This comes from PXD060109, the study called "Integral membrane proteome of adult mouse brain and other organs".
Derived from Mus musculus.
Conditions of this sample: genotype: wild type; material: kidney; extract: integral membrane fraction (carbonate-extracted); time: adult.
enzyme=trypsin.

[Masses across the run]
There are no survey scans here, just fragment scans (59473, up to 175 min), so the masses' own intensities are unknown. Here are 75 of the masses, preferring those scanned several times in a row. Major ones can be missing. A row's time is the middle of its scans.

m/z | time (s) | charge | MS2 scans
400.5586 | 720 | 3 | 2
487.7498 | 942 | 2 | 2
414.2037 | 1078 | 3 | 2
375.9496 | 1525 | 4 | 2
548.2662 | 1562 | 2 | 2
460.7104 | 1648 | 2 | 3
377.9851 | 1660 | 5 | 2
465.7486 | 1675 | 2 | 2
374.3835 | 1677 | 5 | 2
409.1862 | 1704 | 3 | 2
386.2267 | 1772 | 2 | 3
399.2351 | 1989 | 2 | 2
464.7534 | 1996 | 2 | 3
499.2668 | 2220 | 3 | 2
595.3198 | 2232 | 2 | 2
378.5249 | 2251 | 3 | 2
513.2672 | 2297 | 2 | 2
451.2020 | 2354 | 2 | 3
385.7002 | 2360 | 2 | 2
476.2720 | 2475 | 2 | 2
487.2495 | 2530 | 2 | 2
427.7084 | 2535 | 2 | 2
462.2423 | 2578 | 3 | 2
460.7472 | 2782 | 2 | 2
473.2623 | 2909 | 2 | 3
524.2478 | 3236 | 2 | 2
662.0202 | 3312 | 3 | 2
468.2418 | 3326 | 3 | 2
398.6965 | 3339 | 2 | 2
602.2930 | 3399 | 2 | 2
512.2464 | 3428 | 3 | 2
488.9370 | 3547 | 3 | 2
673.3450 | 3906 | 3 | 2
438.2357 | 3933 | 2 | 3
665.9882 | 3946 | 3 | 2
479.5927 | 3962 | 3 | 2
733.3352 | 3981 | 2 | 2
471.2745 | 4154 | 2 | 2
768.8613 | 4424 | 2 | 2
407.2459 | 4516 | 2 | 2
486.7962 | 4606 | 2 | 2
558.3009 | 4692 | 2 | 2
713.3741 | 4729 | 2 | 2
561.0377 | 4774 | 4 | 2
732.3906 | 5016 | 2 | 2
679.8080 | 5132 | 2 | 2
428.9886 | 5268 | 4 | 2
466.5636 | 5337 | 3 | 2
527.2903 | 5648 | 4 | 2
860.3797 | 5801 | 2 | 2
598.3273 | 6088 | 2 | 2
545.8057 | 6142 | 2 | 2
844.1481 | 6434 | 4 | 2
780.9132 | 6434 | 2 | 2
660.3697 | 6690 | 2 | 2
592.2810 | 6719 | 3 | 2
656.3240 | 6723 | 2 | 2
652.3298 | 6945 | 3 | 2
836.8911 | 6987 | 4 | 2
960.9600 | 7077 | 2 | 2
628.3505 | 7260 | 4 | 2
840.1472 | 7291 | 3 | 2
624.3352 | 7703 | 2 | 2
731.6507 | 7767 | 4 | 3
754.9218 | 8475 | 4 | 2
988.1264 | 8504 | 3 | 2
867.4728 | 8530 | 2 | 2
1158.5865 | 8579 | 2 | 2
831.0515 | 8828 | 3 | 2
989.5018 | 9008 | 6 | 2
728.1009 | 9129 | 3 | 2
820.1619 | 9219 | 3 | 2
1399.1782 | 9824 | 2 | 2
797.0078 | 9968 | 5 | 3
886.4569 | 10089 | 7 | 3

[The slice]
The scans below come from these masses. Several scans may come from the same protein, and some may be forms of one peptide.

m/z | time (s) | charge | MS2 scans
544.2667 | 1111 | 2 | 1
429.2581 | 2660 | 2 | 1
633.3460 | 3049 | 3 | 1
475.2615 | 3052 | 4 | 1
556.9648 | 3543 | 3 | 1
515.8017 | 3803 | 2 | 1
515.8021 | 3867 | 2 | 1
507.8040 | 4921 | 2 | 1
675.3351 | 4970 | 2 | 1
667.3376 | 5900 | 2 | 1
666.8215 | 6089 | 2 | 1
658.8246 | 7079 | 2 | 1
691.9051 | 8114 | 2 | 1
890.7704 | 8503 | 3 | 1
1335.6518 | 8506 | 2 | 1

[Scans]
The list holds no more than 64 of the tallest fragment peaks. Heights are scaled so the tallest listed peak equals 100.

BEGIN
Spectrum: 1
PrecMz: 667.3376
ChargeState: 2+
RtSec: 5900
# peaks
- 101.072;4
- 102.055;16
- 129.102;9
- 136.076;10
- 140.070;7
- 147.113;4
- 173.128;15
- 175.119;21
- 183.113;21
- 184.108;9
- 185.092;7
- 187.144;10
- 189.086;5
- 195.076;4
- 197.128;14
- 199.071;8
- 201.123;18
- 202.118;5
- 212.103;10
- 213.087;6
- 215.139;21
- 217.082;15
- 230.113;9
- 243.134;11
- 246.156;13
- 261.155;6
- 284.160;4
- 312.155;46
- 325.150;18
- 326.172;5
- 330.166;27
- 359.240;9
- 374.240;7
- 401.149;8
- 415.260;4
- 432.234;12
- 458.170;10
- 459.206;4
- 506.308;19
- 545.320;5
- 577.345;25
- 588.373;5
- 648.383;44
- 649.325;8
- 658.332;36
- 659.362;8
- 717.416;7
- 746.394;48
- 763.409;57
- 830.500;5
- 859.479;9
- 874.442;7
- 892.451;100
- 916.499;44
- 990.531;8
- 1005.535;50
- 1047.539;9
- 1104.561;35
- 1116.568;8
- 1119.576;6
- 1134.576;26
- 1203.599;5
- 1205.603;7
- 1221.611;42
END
Interpreted peaks: 175.12 [y1]; 246.16 [y2]; 432.23 [y3]; 545.32 [y4]; 659.36 [y5]; 746.39 [y6]; 859.48 [y7]; 916.50 [y8]; 1047.54 [y9]; 1104.56 [y10]; 1205.60 [y11]; 230.11 [b2]; 212.10 [b2-18]; 213.09 [b2-17]; 401.15 [b4-17]; 458.17 [b5-17]; 101.07 [a1]; 202.12 [a2]; 658.33 [p-18^2]
Peptide candidates:
* QTGMGISNIWAR (near certain)

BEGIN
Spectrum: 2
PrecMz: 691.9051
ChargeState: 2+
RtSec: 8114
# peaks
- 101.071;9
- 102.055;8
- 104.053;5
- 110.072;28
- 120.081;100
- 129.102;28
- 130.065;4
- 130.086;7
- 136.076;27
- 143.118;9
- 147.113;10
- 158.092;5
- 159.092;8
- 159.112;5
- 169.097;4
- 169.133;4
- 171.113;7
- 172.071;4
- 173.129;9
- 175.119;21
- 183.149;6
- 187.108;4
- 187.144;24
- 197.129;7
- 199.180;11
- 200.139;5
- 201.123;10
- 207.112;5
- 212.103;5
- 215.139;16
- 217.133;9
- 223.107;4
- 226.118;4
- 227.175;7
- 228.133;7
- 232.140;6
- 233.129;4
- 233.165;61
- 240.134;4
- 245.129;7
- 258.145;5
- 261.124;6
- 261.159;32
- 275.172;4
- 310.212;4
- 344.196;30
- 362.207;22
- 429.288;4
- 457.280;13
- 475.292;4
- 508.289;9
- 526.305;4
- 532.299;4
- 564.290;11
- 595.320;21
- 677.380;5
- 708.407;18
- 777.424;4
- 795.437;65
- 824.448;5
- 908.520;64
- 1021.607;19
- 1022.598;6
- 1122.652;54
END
Interpreted peaks: 175.12 [y1]; 232.14 [y2]; 508.29 [y4]; 595.32 [y5]; 708.41 [y6]; 795.44 [y7]; 908.52 [y8]; 1021.61 [y9]; 1122.65 [y10]; 261.16 [b2]; 362.21 [b3]; 475.29 [b4]; 158.09 [y1-17]; 777.42 [y7-18]; 344.20 [b3-18]; 457.28 [b4-18]; 233.17 [a2]; 143.12 [int(LG-28)]; 171.11 [int(LG)]; 173.13 [int(LS-28)]; 187.14 [int(IT-28)]; 197.13 [int(IT-18)]; 199.18 [int(IL-28)]; 201.12 [int(LS)]; 215.14 [int(IT)]; 227.18 [int(IL)]; 120.08 [immonium F]; 136.08 [immonium Y]
Peptide candidates:
* FITILSISYLGR (near certain)

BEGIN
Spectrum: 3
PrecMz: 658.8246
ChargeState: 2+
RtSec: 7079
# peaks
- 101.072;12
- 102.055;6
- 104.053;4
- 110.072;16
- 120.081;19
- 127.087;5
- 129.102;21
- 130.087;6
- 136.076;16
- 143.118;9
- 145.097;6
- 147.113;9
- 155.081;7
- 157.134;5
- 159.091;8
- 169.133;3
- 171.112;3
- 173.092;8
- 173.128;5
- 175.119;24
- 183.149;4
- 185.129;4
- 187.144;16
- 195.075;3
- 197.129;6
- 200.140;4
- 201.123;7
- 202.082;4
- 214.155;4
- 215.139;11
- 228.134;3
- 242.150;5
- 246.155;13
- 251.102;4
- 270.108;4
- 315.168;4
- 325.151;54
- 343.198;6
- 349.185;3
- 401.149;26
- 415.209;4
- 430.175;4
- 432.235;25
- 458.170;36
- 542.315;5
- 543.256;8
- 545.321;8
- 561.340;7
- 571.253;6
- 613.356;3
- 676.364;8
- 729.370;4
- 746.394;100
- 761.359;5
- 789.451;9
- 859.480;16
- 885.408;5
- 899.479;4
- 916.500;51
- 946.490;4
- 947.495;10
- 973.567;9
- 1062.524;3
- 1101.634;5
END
Compared with scan 1, the neutral mass is about 17.03 Da lighter. Recurring here: that scan's y1, y2, y3, y4, y6, y7 and y8.
Interpreted peaks: 175.12 [y1]; 246.16 [y2]; 432.24 [y3]; 545.32 [y4]; 746.39 [y6]; 859.48 [y7]; 916.50 [y8]; 270.11 [b3]; 401.15 [b4]; 458.17 [b5]; 571.25 [b6]; 885.41 [b9]; 415.21 [y3-17]; 729.37 [y6-17]; 899.48 [y8-17]; 195.08 [b2-18]; 430.18 [a5]; 543.26 [a6]; 143.12 [int(GI-28)]; 171.11 [int(GI)]; 173.13 [int(IS-28)]; 200.14 [int(NI-28)]; 201.12 [int(IS)]; 202.08 [int(SN)]; 228.13 [int(NI)]; 315.17 [int(ISN)]; 101.07 [immonium Q]; 104.05 [immonium M]; 159.09 [immonium W]
Peptide candidates:
* (pyro)-QTGMGISNIWAR (near certain)

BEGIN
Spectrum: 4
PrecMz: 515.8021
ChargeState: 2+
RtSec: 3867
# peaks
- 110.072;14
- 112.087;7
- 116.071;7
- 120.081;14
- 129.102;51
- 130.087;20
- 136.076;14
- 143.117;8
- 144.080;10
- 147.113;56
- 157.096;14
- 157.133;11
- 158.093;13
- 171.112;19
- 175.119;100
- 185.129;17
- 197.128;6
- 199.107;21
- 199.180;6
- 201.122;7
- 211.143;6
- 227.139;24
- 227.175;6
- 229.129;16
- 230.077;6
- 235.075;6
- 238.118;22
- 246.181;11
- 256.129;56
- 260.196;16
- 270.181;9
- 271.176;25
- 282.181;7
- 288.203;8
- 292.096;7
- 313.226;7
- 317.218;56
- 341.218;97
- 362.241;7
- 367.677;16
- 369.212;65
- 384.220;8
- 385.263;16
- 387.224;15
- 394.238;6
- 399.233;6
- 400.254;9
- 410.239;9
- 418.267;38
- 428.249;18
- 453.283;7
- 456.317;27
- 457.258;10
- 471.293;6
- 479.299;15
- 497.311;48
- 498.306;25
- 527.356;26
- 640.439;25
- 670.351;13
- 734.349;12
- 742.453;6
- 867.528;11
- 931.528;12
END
Interpreted peaks: 147.11 [y1]; 246.18 [y2]; 456.32 [y4]; 527.36 [y5]; 640.44 [y6]; 394.24 [y7^2]; 931.53 [y9]; 157.10 [b2]; 130.09 [y1-17]; 362.24 [y7-64^2]; 867.53 [y9-64]; 457.26 [y9-18^2]; 129.10 [a2]; 282.18 [int(IAP)]; 292.10 [int(GSM(ox))]
Peptide candidates:
* VGSM(ox)IAPLVK (near certain)

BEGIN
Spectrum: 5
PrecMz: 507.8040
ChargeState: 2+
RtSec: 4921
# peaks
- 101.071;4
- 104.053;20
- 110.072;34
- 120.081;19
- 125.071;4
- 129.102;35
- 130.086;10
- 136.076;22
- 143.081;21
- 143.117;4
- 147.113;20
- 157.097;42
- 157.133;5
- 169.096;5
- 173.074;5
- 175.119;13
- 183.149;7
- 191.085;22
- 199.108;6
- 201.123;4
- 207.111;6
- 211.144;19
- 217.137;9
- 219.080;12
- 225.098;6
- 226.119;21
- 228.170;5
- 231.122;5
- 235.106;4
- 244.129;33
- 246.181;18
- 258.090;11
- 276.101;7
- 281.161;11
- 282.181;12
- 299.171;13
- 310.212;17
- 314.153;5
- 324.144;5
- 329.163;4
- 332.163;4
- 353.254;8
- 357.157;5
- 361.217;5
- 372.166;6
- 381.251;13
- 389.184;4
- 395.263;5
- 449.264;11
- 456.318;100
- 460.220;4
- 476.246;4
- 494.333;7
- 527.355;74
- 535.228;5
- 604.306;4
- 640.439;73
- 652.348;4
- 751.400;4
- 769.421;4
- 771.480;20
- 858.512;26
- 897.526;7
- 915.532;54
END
Against scan 4, the neutral mass is about 16.00 Da lighter. The peaks in common include scan 4's b2, y1, y2, y4, y5 and y6. Moved by the same mass: scan 4's y9 to 915.53.
Interpreted peaks: 147.11 [y1]; 246.18 [y2]; 456.32 [y4]; 527.36 [y5]; 640.44 [y6]; 771.48 [y7]; 858.51 [y8]; 915.53 [y9]; 157.10 [b2]; 244.13 [b3]; 769.42 [b8]; 130.09 [y1-17]; 228.17 [y2-18]; 897.53 [y9-18]; 449.26 [y9-18^2]; 226.12 [b3-18]; 357.16 [b4-18]; 129.10 [a2]; 169.10 [int(AP)]; 183.15 [int(PL-28)]; 191.09 [int(SM-28)]; 211.14 [int(PL)]; 219.08 [int(SM)]; 258.09 [int(GSM-18)]; 276.10 [int(GSM)]; 282.18 [int(IAP)]; 310.21 [int(PLV)]; 314.15 [int(SMI-18)]; 332.16 [int(SMI)]; 381.25 [int(APLV)]; 389.18 [int(GSMI)]; 395.26 [int(IAPL)]; 104.05 [immonium M]
Peptide candidates:
* VGSMIAPLVK (near certain)
Likely interfering peptide: HSFYMLDKHDFQDSVR (4+), giving 175.12 [y1]; 225.10 [b2]; 361.22 [y3]; 372.17 [b3]; 476.25 [y4]; 535.23 [b4]; 604.31 [y5]

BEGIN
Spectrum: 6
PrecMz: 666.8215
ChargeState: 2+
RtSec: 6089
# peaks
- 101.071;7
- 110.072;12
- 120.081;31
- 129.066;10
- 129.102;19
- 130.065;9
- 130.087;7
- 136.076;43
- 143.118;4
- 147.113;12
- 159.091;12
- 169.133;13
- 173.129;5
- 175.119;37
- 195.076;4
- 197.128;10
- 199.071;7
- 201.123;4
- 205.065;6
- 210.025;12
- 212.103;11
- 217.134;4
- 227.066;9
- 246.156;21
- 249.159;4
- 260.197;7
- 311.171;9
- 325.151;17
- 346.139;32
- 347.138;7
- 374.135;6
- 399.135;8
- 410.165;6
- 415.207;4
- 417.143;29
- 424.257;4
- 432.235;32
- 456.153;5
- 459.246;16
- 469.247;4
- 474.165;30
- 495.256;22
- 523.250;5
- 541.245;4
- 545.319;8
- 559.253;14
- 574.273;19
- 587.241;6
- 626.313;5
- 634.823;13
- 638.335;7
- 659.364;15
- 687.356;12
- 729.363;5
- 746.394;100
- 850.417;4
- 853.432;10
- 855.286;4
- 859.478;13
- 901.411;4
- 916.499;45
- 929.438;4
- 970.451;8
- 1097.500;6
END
Against scan 3, the neutral mass is about 15.99 Da heavier. Recurring here: scan 3's y1, y2, y3, y4, y6, y7 and y8. Shifted by that mass: that scan's b4 to 417.14, b5 to 474.17, b9 to 901.41.
Interpreted peaks: 175.12 [y1]; 246.16 [y2]; 432.24 [y3]; 545.32 [y4]; 659.36 [y5]; 746.39 [y6]; 859.48 [y7]; 916.50 [y8]; 417.14 [b4]; 474.17 [b5]; 901.41 [b9]; 415.21 [y3-17]; 729.36 [y6-17]; 195.08 [b2-18]; 399.14 [b4-18]; 410.17 [b5-64]; 456.15 [b5-18]; 523.25 [b6-64]; 634.82 [p-64^2]; 173.13 [int(IS-28)]; 201.12 [int(IS)]; 205.07 [int(GM(ox))]; 101.07 [immonium Q]; 159.09 [immonium W]
Peptide candidates:
* (pyro)-QTGM(ox)GISNIWAR (near certain)

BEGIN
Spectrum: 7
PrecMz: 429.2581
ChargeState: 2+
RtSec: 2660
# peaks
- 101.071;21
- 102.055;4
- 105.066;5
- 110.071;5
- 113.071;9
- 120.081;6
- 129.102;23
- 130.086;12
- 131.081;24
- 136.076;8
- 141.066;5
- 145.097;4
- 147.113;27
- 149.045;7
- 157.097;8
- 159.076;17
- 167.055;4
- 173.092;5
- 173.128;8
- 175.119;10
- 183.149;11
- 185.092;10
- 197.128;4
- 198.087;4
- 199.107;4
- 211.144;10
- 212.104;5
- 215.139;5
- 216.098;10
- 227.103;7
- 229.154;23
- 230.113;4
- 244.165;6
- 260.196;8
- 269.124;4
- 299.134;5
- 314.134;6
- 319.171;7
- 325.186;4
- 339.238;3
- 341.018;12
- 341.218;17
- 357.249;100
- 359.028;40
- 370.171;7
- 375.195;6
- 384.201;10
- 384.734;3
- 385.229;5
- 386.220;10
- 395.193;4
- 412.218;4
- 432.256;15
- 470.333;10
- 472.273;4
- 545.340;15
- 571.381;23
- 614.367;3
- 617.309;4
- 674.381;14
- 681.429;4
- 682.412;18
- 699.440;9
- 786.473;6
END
Interpreted peaks: 147.11 [y1]; 260.20 [y2]; 357.25 [y3]; 470.33 [y4]; 571.38 [y5]; 699.44 [y6]; 786.47 [y7]; 159.08 [b2]; 129.10 [y1-18]; 130.09 [y1-17]; 339.24 [y3-18]; 681.43 [y6-18]; 682.41 [y6-17]; 341.22 [y6-18^2]; 384.73 [y7-18^2]; 385.23 [y7-17^2]; 141.07 [b2-18]; 269.12 [b3-18]; 370.17 [b4-18]; 131.08 [a2]; 183.15 [int(IP-28)]; 197.13 [int(TI-18)]; 198.09 [int(SQ-18)]; 211.14 [int(IP)]; 212.10 [int(QT-18)]; 215.14 [int(TI)]; 216.10 [int(SQ)]; 230.11 [int(QT)]; 101.07 [immonium Q]
Peptide candidates:
* ASQTIPLK (near certain)
Likely interfering peptide: SPEIISGR (2+), giving 175.12 [y1]; 185.09 [b2]; 314.13 [b3]; 319.17 [y3]; 432.26 [y4]; 545.34 [y5]; 674.38 [y6]

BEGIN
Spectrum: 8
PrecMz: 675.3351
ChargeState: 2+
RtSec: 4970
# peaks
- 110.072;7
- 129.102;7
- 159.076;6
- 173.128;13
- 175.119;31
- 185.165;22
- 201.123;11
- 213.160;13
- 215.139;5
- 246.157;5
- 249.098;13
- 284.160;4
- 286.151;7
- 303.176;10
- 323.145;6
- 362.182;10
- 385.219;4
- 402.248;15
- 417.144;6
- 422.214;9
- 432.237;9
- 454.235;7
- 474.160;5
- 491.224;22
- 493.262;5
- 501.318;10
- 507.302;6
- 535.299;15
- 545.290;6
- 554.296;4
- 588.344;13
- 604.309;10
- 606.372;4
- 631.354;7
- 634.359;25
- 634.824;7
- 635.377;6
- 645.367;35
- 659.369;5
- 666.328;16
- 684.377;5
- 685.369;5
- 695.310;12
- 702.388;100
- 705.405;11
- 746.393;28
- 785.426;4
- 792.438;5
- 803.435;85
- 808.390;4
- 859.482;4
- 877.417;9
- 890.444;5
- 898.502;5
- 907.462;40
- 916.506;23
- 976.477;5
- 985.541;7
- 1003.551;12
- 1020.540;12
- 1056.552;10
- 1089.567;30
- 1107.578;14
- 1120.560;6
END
Compared with scan 1, the neutral mass is about 16.00 Da heavier. The peaks in common include that scan's y1, y2, y3, y5, y6, y7 and y8. Shifted by that mass: that scan's y10 to 1120.56.
Interpreted peaks: 175.12 [y1]; 246.16 [y2]; 432.24 [y3]; 659.37 [y5]; 746.39 [y6]; 859.48 [y7]; 916.51 [y8]; 1120.56 [y10]; 898.50 [y8-18]; 417.14 [b4-17]; 474.16 [b5-17]; 666.33 [p-18^2]
Peptide candidates:
* QTGM(ox)GISNIWAR (near certain)
Likely interfering peptide: LVANHVASDISLTGGSVVQR (3+), giving 213.16 [b2]; 303.18 [y2]; 402.25 [y3]; 501.32 [y4]; 535.30 [b5]; 645.37 [y6]; 702.39 [y7]; 705.41 [b7]; 792.44 [b8]; 803.44 [y8]; 907.46 [b9]; 1003.55 [y10]; 1107.58 [b11]

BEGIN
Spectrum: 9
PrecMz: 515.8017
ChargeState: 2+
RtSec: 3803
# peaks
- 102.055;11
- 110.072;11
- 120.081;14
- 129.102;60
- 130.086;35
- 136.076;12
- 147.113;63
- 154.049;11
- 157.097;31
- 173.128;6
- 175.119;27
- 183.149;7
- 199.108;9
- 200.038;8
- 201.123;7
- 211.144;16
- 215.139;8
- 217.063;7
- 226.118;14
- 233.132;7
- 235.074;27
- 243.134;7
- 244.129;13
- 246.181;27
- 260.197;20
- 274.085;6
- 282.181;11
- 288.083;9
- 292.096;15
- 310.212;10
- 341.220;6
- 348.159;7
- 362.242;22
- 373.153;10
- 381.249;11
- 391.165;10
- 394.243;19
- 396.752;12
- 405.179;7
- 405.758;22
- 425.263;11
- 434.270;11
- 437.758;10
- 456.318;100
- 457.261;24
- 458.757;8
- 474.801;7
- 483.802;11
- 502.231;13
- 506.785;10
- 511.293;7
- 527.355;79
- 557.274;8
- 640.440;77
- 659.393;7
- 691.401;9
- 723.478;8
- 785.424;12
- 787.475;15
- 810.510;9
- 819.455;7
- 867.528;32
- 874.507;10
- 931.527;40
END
Same precursor as scan 4. The peaks in common include that scan's b2, y1, y2, y4, y5, y6, y7^2 and y9.
Interpreted peaks: 147.11 [y1]; 246.18 [y2]; 456.32 [y4]; 527.36 [y5]; 640.44 [y6]; 787.48 [y7]; 394.24 [y7^2]; 874.51 [y8]; 437.76 [y8^2]; 931.53 [y9]; 157.10 [b2]; 244.13 [b3]; 391.17 [b4]; 785.42 [b8]; 130.09 [y1-17]; 723.48 [y7-64]; 362.24 [y7-64^2]; 810.51 [y8-64]; 405.76 [y8-64^2]; 867.53 [y9-64]; 457.26 [y9-18^2]; 226.12 [b3-18]; 373.15 [b4-18]; 557.27 [b6-18]; 129.10 [a2]; 483.80 [p-64^2]; 183.15 [int(PL-28)]; 211.14 [int(PL)]; 217.06 [int(SM(ox)-18)]; 235.07 [int(SM(ox))]; 274.09 [int(GSM(ox)-18)]; 282.18 [int(IAP)]; 292.10 [int(GSM(ox))]; 310.21 [int(PLV)]; 348.16 [int(SM(ox)I)]; 381.25 [int(APLV)]; 405.18 [int(GSM(ox)I)]
Peptide candidates:
* VGSM(ox)IAPLVK (near certain)

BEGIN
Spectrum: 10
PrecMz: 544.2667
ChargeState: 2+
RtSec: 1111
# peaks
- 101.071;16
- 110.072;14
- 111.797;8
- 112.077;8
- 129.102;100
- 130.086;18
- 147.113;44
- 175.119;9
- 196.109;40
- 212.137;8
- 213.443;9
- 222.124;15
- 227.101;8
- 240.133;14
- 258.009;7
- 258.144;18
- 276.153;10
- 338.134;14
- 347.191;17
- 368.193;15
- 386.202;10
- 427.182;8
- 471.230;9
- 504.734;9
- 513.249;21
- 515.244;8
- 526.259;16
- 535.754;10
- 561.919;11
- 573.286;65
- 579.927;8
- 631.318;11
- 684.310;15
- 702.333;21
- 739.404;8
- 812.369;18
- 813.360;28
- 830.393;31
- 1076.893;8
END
Interpreted peaks: 147.11 [y1]; 276.15 [y2]; 347.19 [y3]; 573.29 [y5]; 702.33 [y6]; 830.39 [y7]; 258.14 [b2]; 386.20 [b3]; 515.24 [b4]; 812.37 [b7]; 129.10 [y1-18]; 130.09 [y1-17]; 684.31 [y6-18]; 813.36 [y7-17]; 471.23 [y8-17^2]; 240.13 [b2-18]; 368.19 [b3-18]; 535.75 [p-17^2]; 227.10 [int(EP)]; 427.18 [int(EPEA)]; 101.07 [immonium Q]
Peptide candidates:
* (fo)-TKQEPEAEK (very likely)

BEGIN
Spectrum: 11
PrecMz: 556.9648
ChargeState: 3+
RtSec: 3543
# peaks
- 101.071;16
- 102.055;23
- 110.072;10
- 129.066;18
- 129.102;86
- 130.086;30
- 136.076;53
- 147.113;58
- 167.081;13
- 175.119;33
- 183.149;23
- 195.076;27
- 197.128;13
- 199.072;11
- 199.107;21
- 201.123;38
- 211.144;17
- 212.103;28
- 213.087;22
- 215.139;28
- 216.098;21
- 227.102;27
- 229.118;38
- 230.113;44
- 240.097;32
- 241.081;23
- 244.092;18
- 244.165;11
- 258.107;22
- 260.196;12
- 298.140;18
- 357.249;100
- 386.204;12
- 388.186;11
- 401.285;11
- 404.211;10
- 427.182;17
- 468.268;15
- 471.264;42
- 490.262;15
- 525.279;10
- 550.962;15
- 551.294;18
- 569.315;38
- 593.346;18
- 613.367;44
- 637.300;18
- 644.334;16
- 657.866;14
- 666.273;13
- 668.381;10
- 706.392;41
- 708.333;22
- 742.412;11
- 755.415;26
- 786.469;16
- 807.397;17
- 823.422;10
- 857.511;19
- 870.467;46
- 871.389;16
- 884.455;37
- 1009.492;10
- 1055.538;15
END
Against scan 7, the neutral mass is about 811.37 Da heavier. Recurring here: scan 7's y1, y2, y3 and y7.
Interpreted peaks: 147.11 [y1]; 260.20 [y2]; 357.25 [y3]; 786.47 [y7]; 857.51 [y8]; 593.35 [y11^2]; 657.87 [y12^2]; 706.39 [y13^2]; 471.26 [y13^3]; 258.11 [b2]; 129.10 [y1-18]; 130.09 [y1-17]; 240.10 [b2-18]; 241.08 [b2-17]; 666.27 [b6-18]; 101.07 [a1]; 230.11 [a2]; 550.96 [p-18^3]; 551.29 [p-17^3]; 298.14 [int(PEA)]; 427.18 [int(EPEA)]; 102.06 [immonium E]
Peptide candidates:
* QEPEAEKASQTIPLK (near certain)
Likely interfering peptide: NEGAEPDLIR (2+), giving 175.12 [y1]; 244.09 [b2]; 401.29 [y3]; 613.37 [y5]; 742.41 [y6]; 870.47 [y8]

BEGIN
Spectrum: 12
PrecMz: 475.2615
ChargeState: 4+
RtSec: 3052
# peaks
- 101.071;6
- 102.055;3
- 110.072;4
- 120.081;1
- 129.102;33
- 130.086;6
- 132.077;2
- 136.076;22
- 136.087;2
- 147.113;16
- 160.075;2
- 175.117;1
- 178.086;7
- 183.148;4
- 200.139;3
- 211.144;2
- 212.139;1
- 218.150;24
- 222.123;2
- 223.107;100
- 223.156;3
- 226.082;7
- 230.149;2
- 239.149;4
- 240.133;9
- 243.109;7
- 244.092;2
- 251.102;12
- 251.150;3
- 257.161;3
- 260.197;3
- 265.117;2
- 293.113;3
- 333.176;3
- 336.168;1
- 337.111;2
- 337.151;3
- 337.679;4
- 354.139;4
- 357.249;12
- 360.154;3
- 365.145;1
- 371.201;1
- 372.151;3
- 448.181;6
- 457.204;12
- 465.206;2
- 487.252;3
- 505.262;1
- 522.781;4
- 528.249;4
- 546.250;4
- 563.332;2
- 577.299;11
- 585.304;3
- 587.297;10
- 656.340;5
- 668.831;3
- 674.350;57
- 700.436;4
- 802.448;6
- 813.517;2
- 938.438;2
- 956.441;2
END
Compared with scan 11, this peptide measures about 229.14 Da heavier. Shared peaks include that scan's y1, y2 and y3. Shifted by that mass: that scan's b2 to 487.25 (b4 here).
Interpreted peaks: 147.11 [y1]; 260.20 [y2]; 357.25 [y3]; 230.15 [b2]; 487.25 [b4]; 129.10 [y1-18]; 130.09 [y1-17]; 212.14 [b2-18]; 101.07 [immonium Q]; 102.06 [immonium E]
Peptide candidates:
* TKQEPEAEKASQTIPLK (very likely)
Likely interfering peptide: SYENQKPPFDAK (3+), giving 218.15 [y2]; 251.10 [b2]; 333.18 [y3]; 577.30 [y5]; 674.35 [y6]; 802.45 [y7]

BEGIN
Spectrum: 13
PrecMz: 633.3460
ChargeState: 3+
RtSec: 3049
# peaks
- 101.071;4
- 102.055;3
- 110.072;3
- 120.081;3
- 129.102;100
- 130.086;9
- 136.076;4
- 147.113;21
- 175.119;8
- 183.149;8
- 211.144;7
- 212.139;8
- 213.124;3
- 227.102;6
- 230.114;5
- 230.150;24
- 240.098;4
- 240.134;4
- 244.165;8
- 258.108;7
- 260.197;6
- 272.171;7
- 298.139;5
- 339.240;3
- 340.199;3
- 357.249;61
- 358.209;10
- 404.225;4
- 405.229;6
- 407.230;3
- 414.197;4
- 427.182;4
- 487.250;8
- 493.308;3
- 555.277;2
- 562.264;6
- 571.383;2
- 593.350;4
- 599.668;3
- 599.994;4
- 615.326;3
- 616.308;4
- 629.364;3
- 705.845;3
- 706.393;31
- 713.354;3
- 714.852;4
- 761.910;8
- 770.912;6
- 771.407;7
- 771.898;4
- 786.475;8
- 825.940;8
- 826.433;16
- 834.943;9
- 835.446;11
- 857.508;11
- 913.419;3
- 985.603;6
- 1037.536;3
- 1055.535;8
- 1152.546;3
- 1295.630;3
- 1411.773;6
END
The same neutral mass as scan 12, at another charge and at about the same time. The peaks in common include that scan's b2, b4, y1, y2 and y3.
Interpreted peaks: 147.11 [y1]; 260.20 [y2]; 357.25 [y3]; 571.38 [y5]; 786.48 [y7]; 857.51 [y8]; 985.60 [y9]; 493.31 [y9^2]; 593.35 [y11^2]; 1411.77 [y13]; 706.39 [y13^2]; 770.91 [y14^2]; 834.94 [y15^2]; 230.15 [b2]; 358.21 [b3]; 487.25 [b4]; 913.42 [b8]; 714.85 [b13^2]; 129.10 [y1-18]; 130.09 [y1-17]; 339.24 [y3-18]; 761.91 [y14-18^2]; 825.94 [y15-18^2]; 826.43 [y15-17^2]; 212.14 [b2-18]; 213.12 [b2-17]; 340.20 [b3-18]; 705.85 [b13-18^2]; 183.15 [int(IP-28)]; 211.14 [int(IP)]; 227.10 [int(EP)]; 230.11 [int(QT)]; 240.10 [int(QE-18)]; 258.11 [int(QE)]; 298.14 [int(PEA)]; 427.18 [int(EPEA)]; 555.28 [int(PEAEK)]; 101.07 [immonium Q]; 102.06 [immonium E]; 771.41 [y14^2+i]; 835.45 [y15^2+i]
Peptide candidates:
* TKQEPEAEKASQTIPLK (near certain)

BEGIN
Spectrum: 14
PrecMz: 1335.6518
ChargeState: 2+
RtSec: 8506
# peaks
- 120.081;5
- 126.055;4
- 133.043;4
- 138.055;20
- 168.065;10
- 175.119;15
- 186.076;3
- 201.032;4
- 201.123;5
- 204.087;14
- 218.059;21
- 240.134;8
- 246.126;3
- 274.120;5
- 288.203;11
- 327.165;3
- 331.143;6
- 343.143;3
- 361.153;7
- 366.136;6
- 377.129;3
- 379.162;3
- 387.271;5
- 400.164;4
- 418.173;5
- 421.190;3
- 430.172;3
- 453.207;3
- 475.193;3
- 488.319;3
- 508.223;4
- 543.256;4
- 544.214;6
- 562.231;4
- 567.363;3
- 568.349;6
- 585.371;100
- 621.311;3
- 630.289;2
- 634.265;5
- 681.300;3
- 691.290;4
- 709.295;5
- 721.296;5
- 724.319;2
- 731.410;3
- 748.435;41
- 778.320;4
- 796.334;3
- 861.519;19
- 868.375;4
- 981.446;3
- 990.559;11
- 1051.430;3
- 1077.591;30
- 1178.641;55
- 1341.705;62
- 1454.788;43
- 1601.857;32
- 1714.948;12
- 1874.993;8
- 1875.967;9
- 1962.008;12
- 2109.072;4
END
Interpreted peaks: 175.12 [y1]; 288.20 [y2]; 387.27 [y3]; 488.32 [y4]; 585.37 [y5]; 748.44 [y6]; 861.52 [y7]; 990.56 [y8]; 1077.59 [y9]; 1178.64 [y10]; 1341.71 [y11]; 1454.79 [y12]; 1601.86 [y13]; 1714.95 [y14]; 1962.01 [y16]; 2109.07 [y17]; 218.06 [b2]; 331.14 [b3]; 418.17 [b4]; 475.19 [b5]; 562.23 [b6]; 709.30 [b7]; 796.33 [b8]; 567.36 [y5-18]; 568.35 [y5-17]; 731.41 [y6-17]; 400.16 [b4-18]; 544.21 [b6-18]; 691.29 [b7-18]; 778.32 [b8-18]; 1051.43 [b10-18]; 681.30 [a7]; 201.12 [int(LS)]; 246.13 [int(C(cam)L-28)]; 274.12 [int(C(cam)L)]; 343.14 [int(C(cam)LS-18)]; 361.15 [int(C(cam)LS)]; 379.16 [int(SGSF)]; 421.19 [int(C(cam)LF)]; 508.22 [int(FSC(cam)L)]; 120.08 [immonium F]; 133.04 [immonium C(cam)]
Peptide candidates:
* GC(cam)LSGSFSC(cam)LFLYTSELYPTVLR (near certain)

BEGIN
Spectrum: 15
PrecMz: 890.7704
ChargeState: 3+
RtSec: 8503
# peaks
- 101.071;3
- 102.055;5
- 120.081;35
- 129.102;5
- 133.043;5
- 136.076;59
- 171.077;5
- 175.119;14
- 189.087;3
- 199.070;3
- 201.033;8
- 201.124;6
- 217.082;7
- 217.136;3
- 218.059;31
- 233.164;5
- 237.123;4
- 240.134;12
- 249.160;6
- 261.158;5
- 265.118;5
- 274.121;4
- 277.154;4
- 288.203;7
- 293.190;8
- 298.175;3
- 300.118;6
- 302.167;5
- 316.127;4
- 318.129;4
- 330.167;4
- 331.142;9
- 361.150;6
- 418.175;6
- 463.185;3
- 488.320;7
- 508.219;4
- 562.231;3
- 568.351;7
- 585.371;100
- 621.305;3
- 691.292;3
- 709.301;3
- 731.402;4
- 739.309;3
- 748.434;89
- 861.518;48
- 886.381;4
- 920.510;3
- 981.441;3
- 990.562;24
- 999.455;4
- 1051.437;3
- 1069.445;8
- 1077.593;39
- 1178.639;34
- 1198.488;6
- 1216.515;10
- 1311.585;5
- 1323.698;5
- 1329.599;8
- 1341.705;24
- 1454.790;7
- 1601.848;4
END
Same neutral mass as scan 14, in a different charge state and at about the same time. Shared peaks include scan 14's y6, y7, y8, y9, y10, y11, y12 and y13.
Interpreted peaks: 175.12 [y1]; 288.20 [y2]; 488.32 [y4]; 585.37 [y5]; 293.19 [y5^2]; 748.43 [y6]; 861.52 [y7]; 990.56 [y8]; 1077.59 [y9]; 1178.64 [y10]; 1341.71 [y11]; 1454.79 [y12]; 1601.85 [y13]; 218.06 [b2]; 331.14 [b3]; 418.18 [b4]; 562.23 [b6]; 709.30 [b7]; 1069.45 [b10]; 1216.52 [b11]; 1329.60 [b12]; 568.35 [y5-17]; 731.40 [y6-17]; 1323.70 [y11-18]; 691.29 [b7-18]; 1051.44 [b10-18]; 1311.59 [b12-18]; 171.08 [int(TS-18)]; 189.09 [int(TS)]; 199.07 [int(SE-18)]; 201.12 [int(LS)]; 217.08 [int(SE)]; 233.16 [int(LF-28)]; 237.12 [int(YT-28)]; 249.16 [int(LY-28)]; 261.16 [int(LF)]; 265.12 [int(YT)]; 274.12 [int(C(cam)L)]; 277.15 [int(LY)]; 298.18 [int(PTV)]; 300.12 [int(TSE-18)]; 318.13 [int(TSE)]; 330.17 [int(SEL)]; 508.22 [int(FSC(cam)L)]; 102.06 [immonium E]; 120.08 [immonium F]; 133.04 [immonium C(cam)]; 136.08 [immonium Y]
Peptide candidates:
* GC(cam)LSGSFSC(cam)LFLYTSELYPTVLR (near certain)

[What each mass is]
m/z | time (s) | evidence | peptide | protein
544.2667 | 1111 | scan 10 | (fo)-TKQEPEAEK | Slc22a8
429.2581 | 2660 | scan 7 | ASQTIPLK | Slc22a8
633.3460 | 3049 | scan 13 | TKQEPEAEKASQTIPLK | Slc22a8
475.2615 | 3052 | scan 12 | TKQEPEAEKASQTIPLK | Slc22a8
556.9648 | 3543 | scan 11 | QEPEAEKASQTIPLK | Slc22a8
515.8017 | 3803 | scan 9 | VGSM(ox)IAPLVK | Slc22a8
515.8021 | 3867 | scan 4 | VGSM(ox)IAPLVK | Slc22a8
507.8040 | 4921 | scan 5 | VGSMIAPLVK | Slc22a8
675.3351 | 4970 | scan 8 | QTGM(ox)GISNIWAR | Slc22a8
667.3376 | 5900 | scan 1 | QTGMGISNIWAR | Slc22a8
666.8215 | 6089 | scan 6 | (pyro)-QTGM(ox)GISNIWAR | Slc22a8
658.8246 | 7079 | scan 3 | (pyro)-QTGMGISNIWAR | Slc22a8
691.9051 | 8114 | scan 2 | FITILSISYLGR | Slc22a8
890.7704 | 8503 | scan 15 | GC(cam)LSGSFSC(cam)LFLYTSELYPTVLR | Slc22a8
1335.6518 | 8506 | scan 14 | GC(cam)LSGSFSC(cam)LFLYTSELYPTVLR | Slc22a8

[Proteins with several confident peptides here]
- Scans 1, 2, 3, 4, 5, 6, 7, 8, 9, 10, 11, 12, 13, 14 and 15: 8 peptides of Organic anion transporter 3 (Slc22a8, O88909). These scans cover residues 371-382, 420-464 and 517-533 of its 537 residues.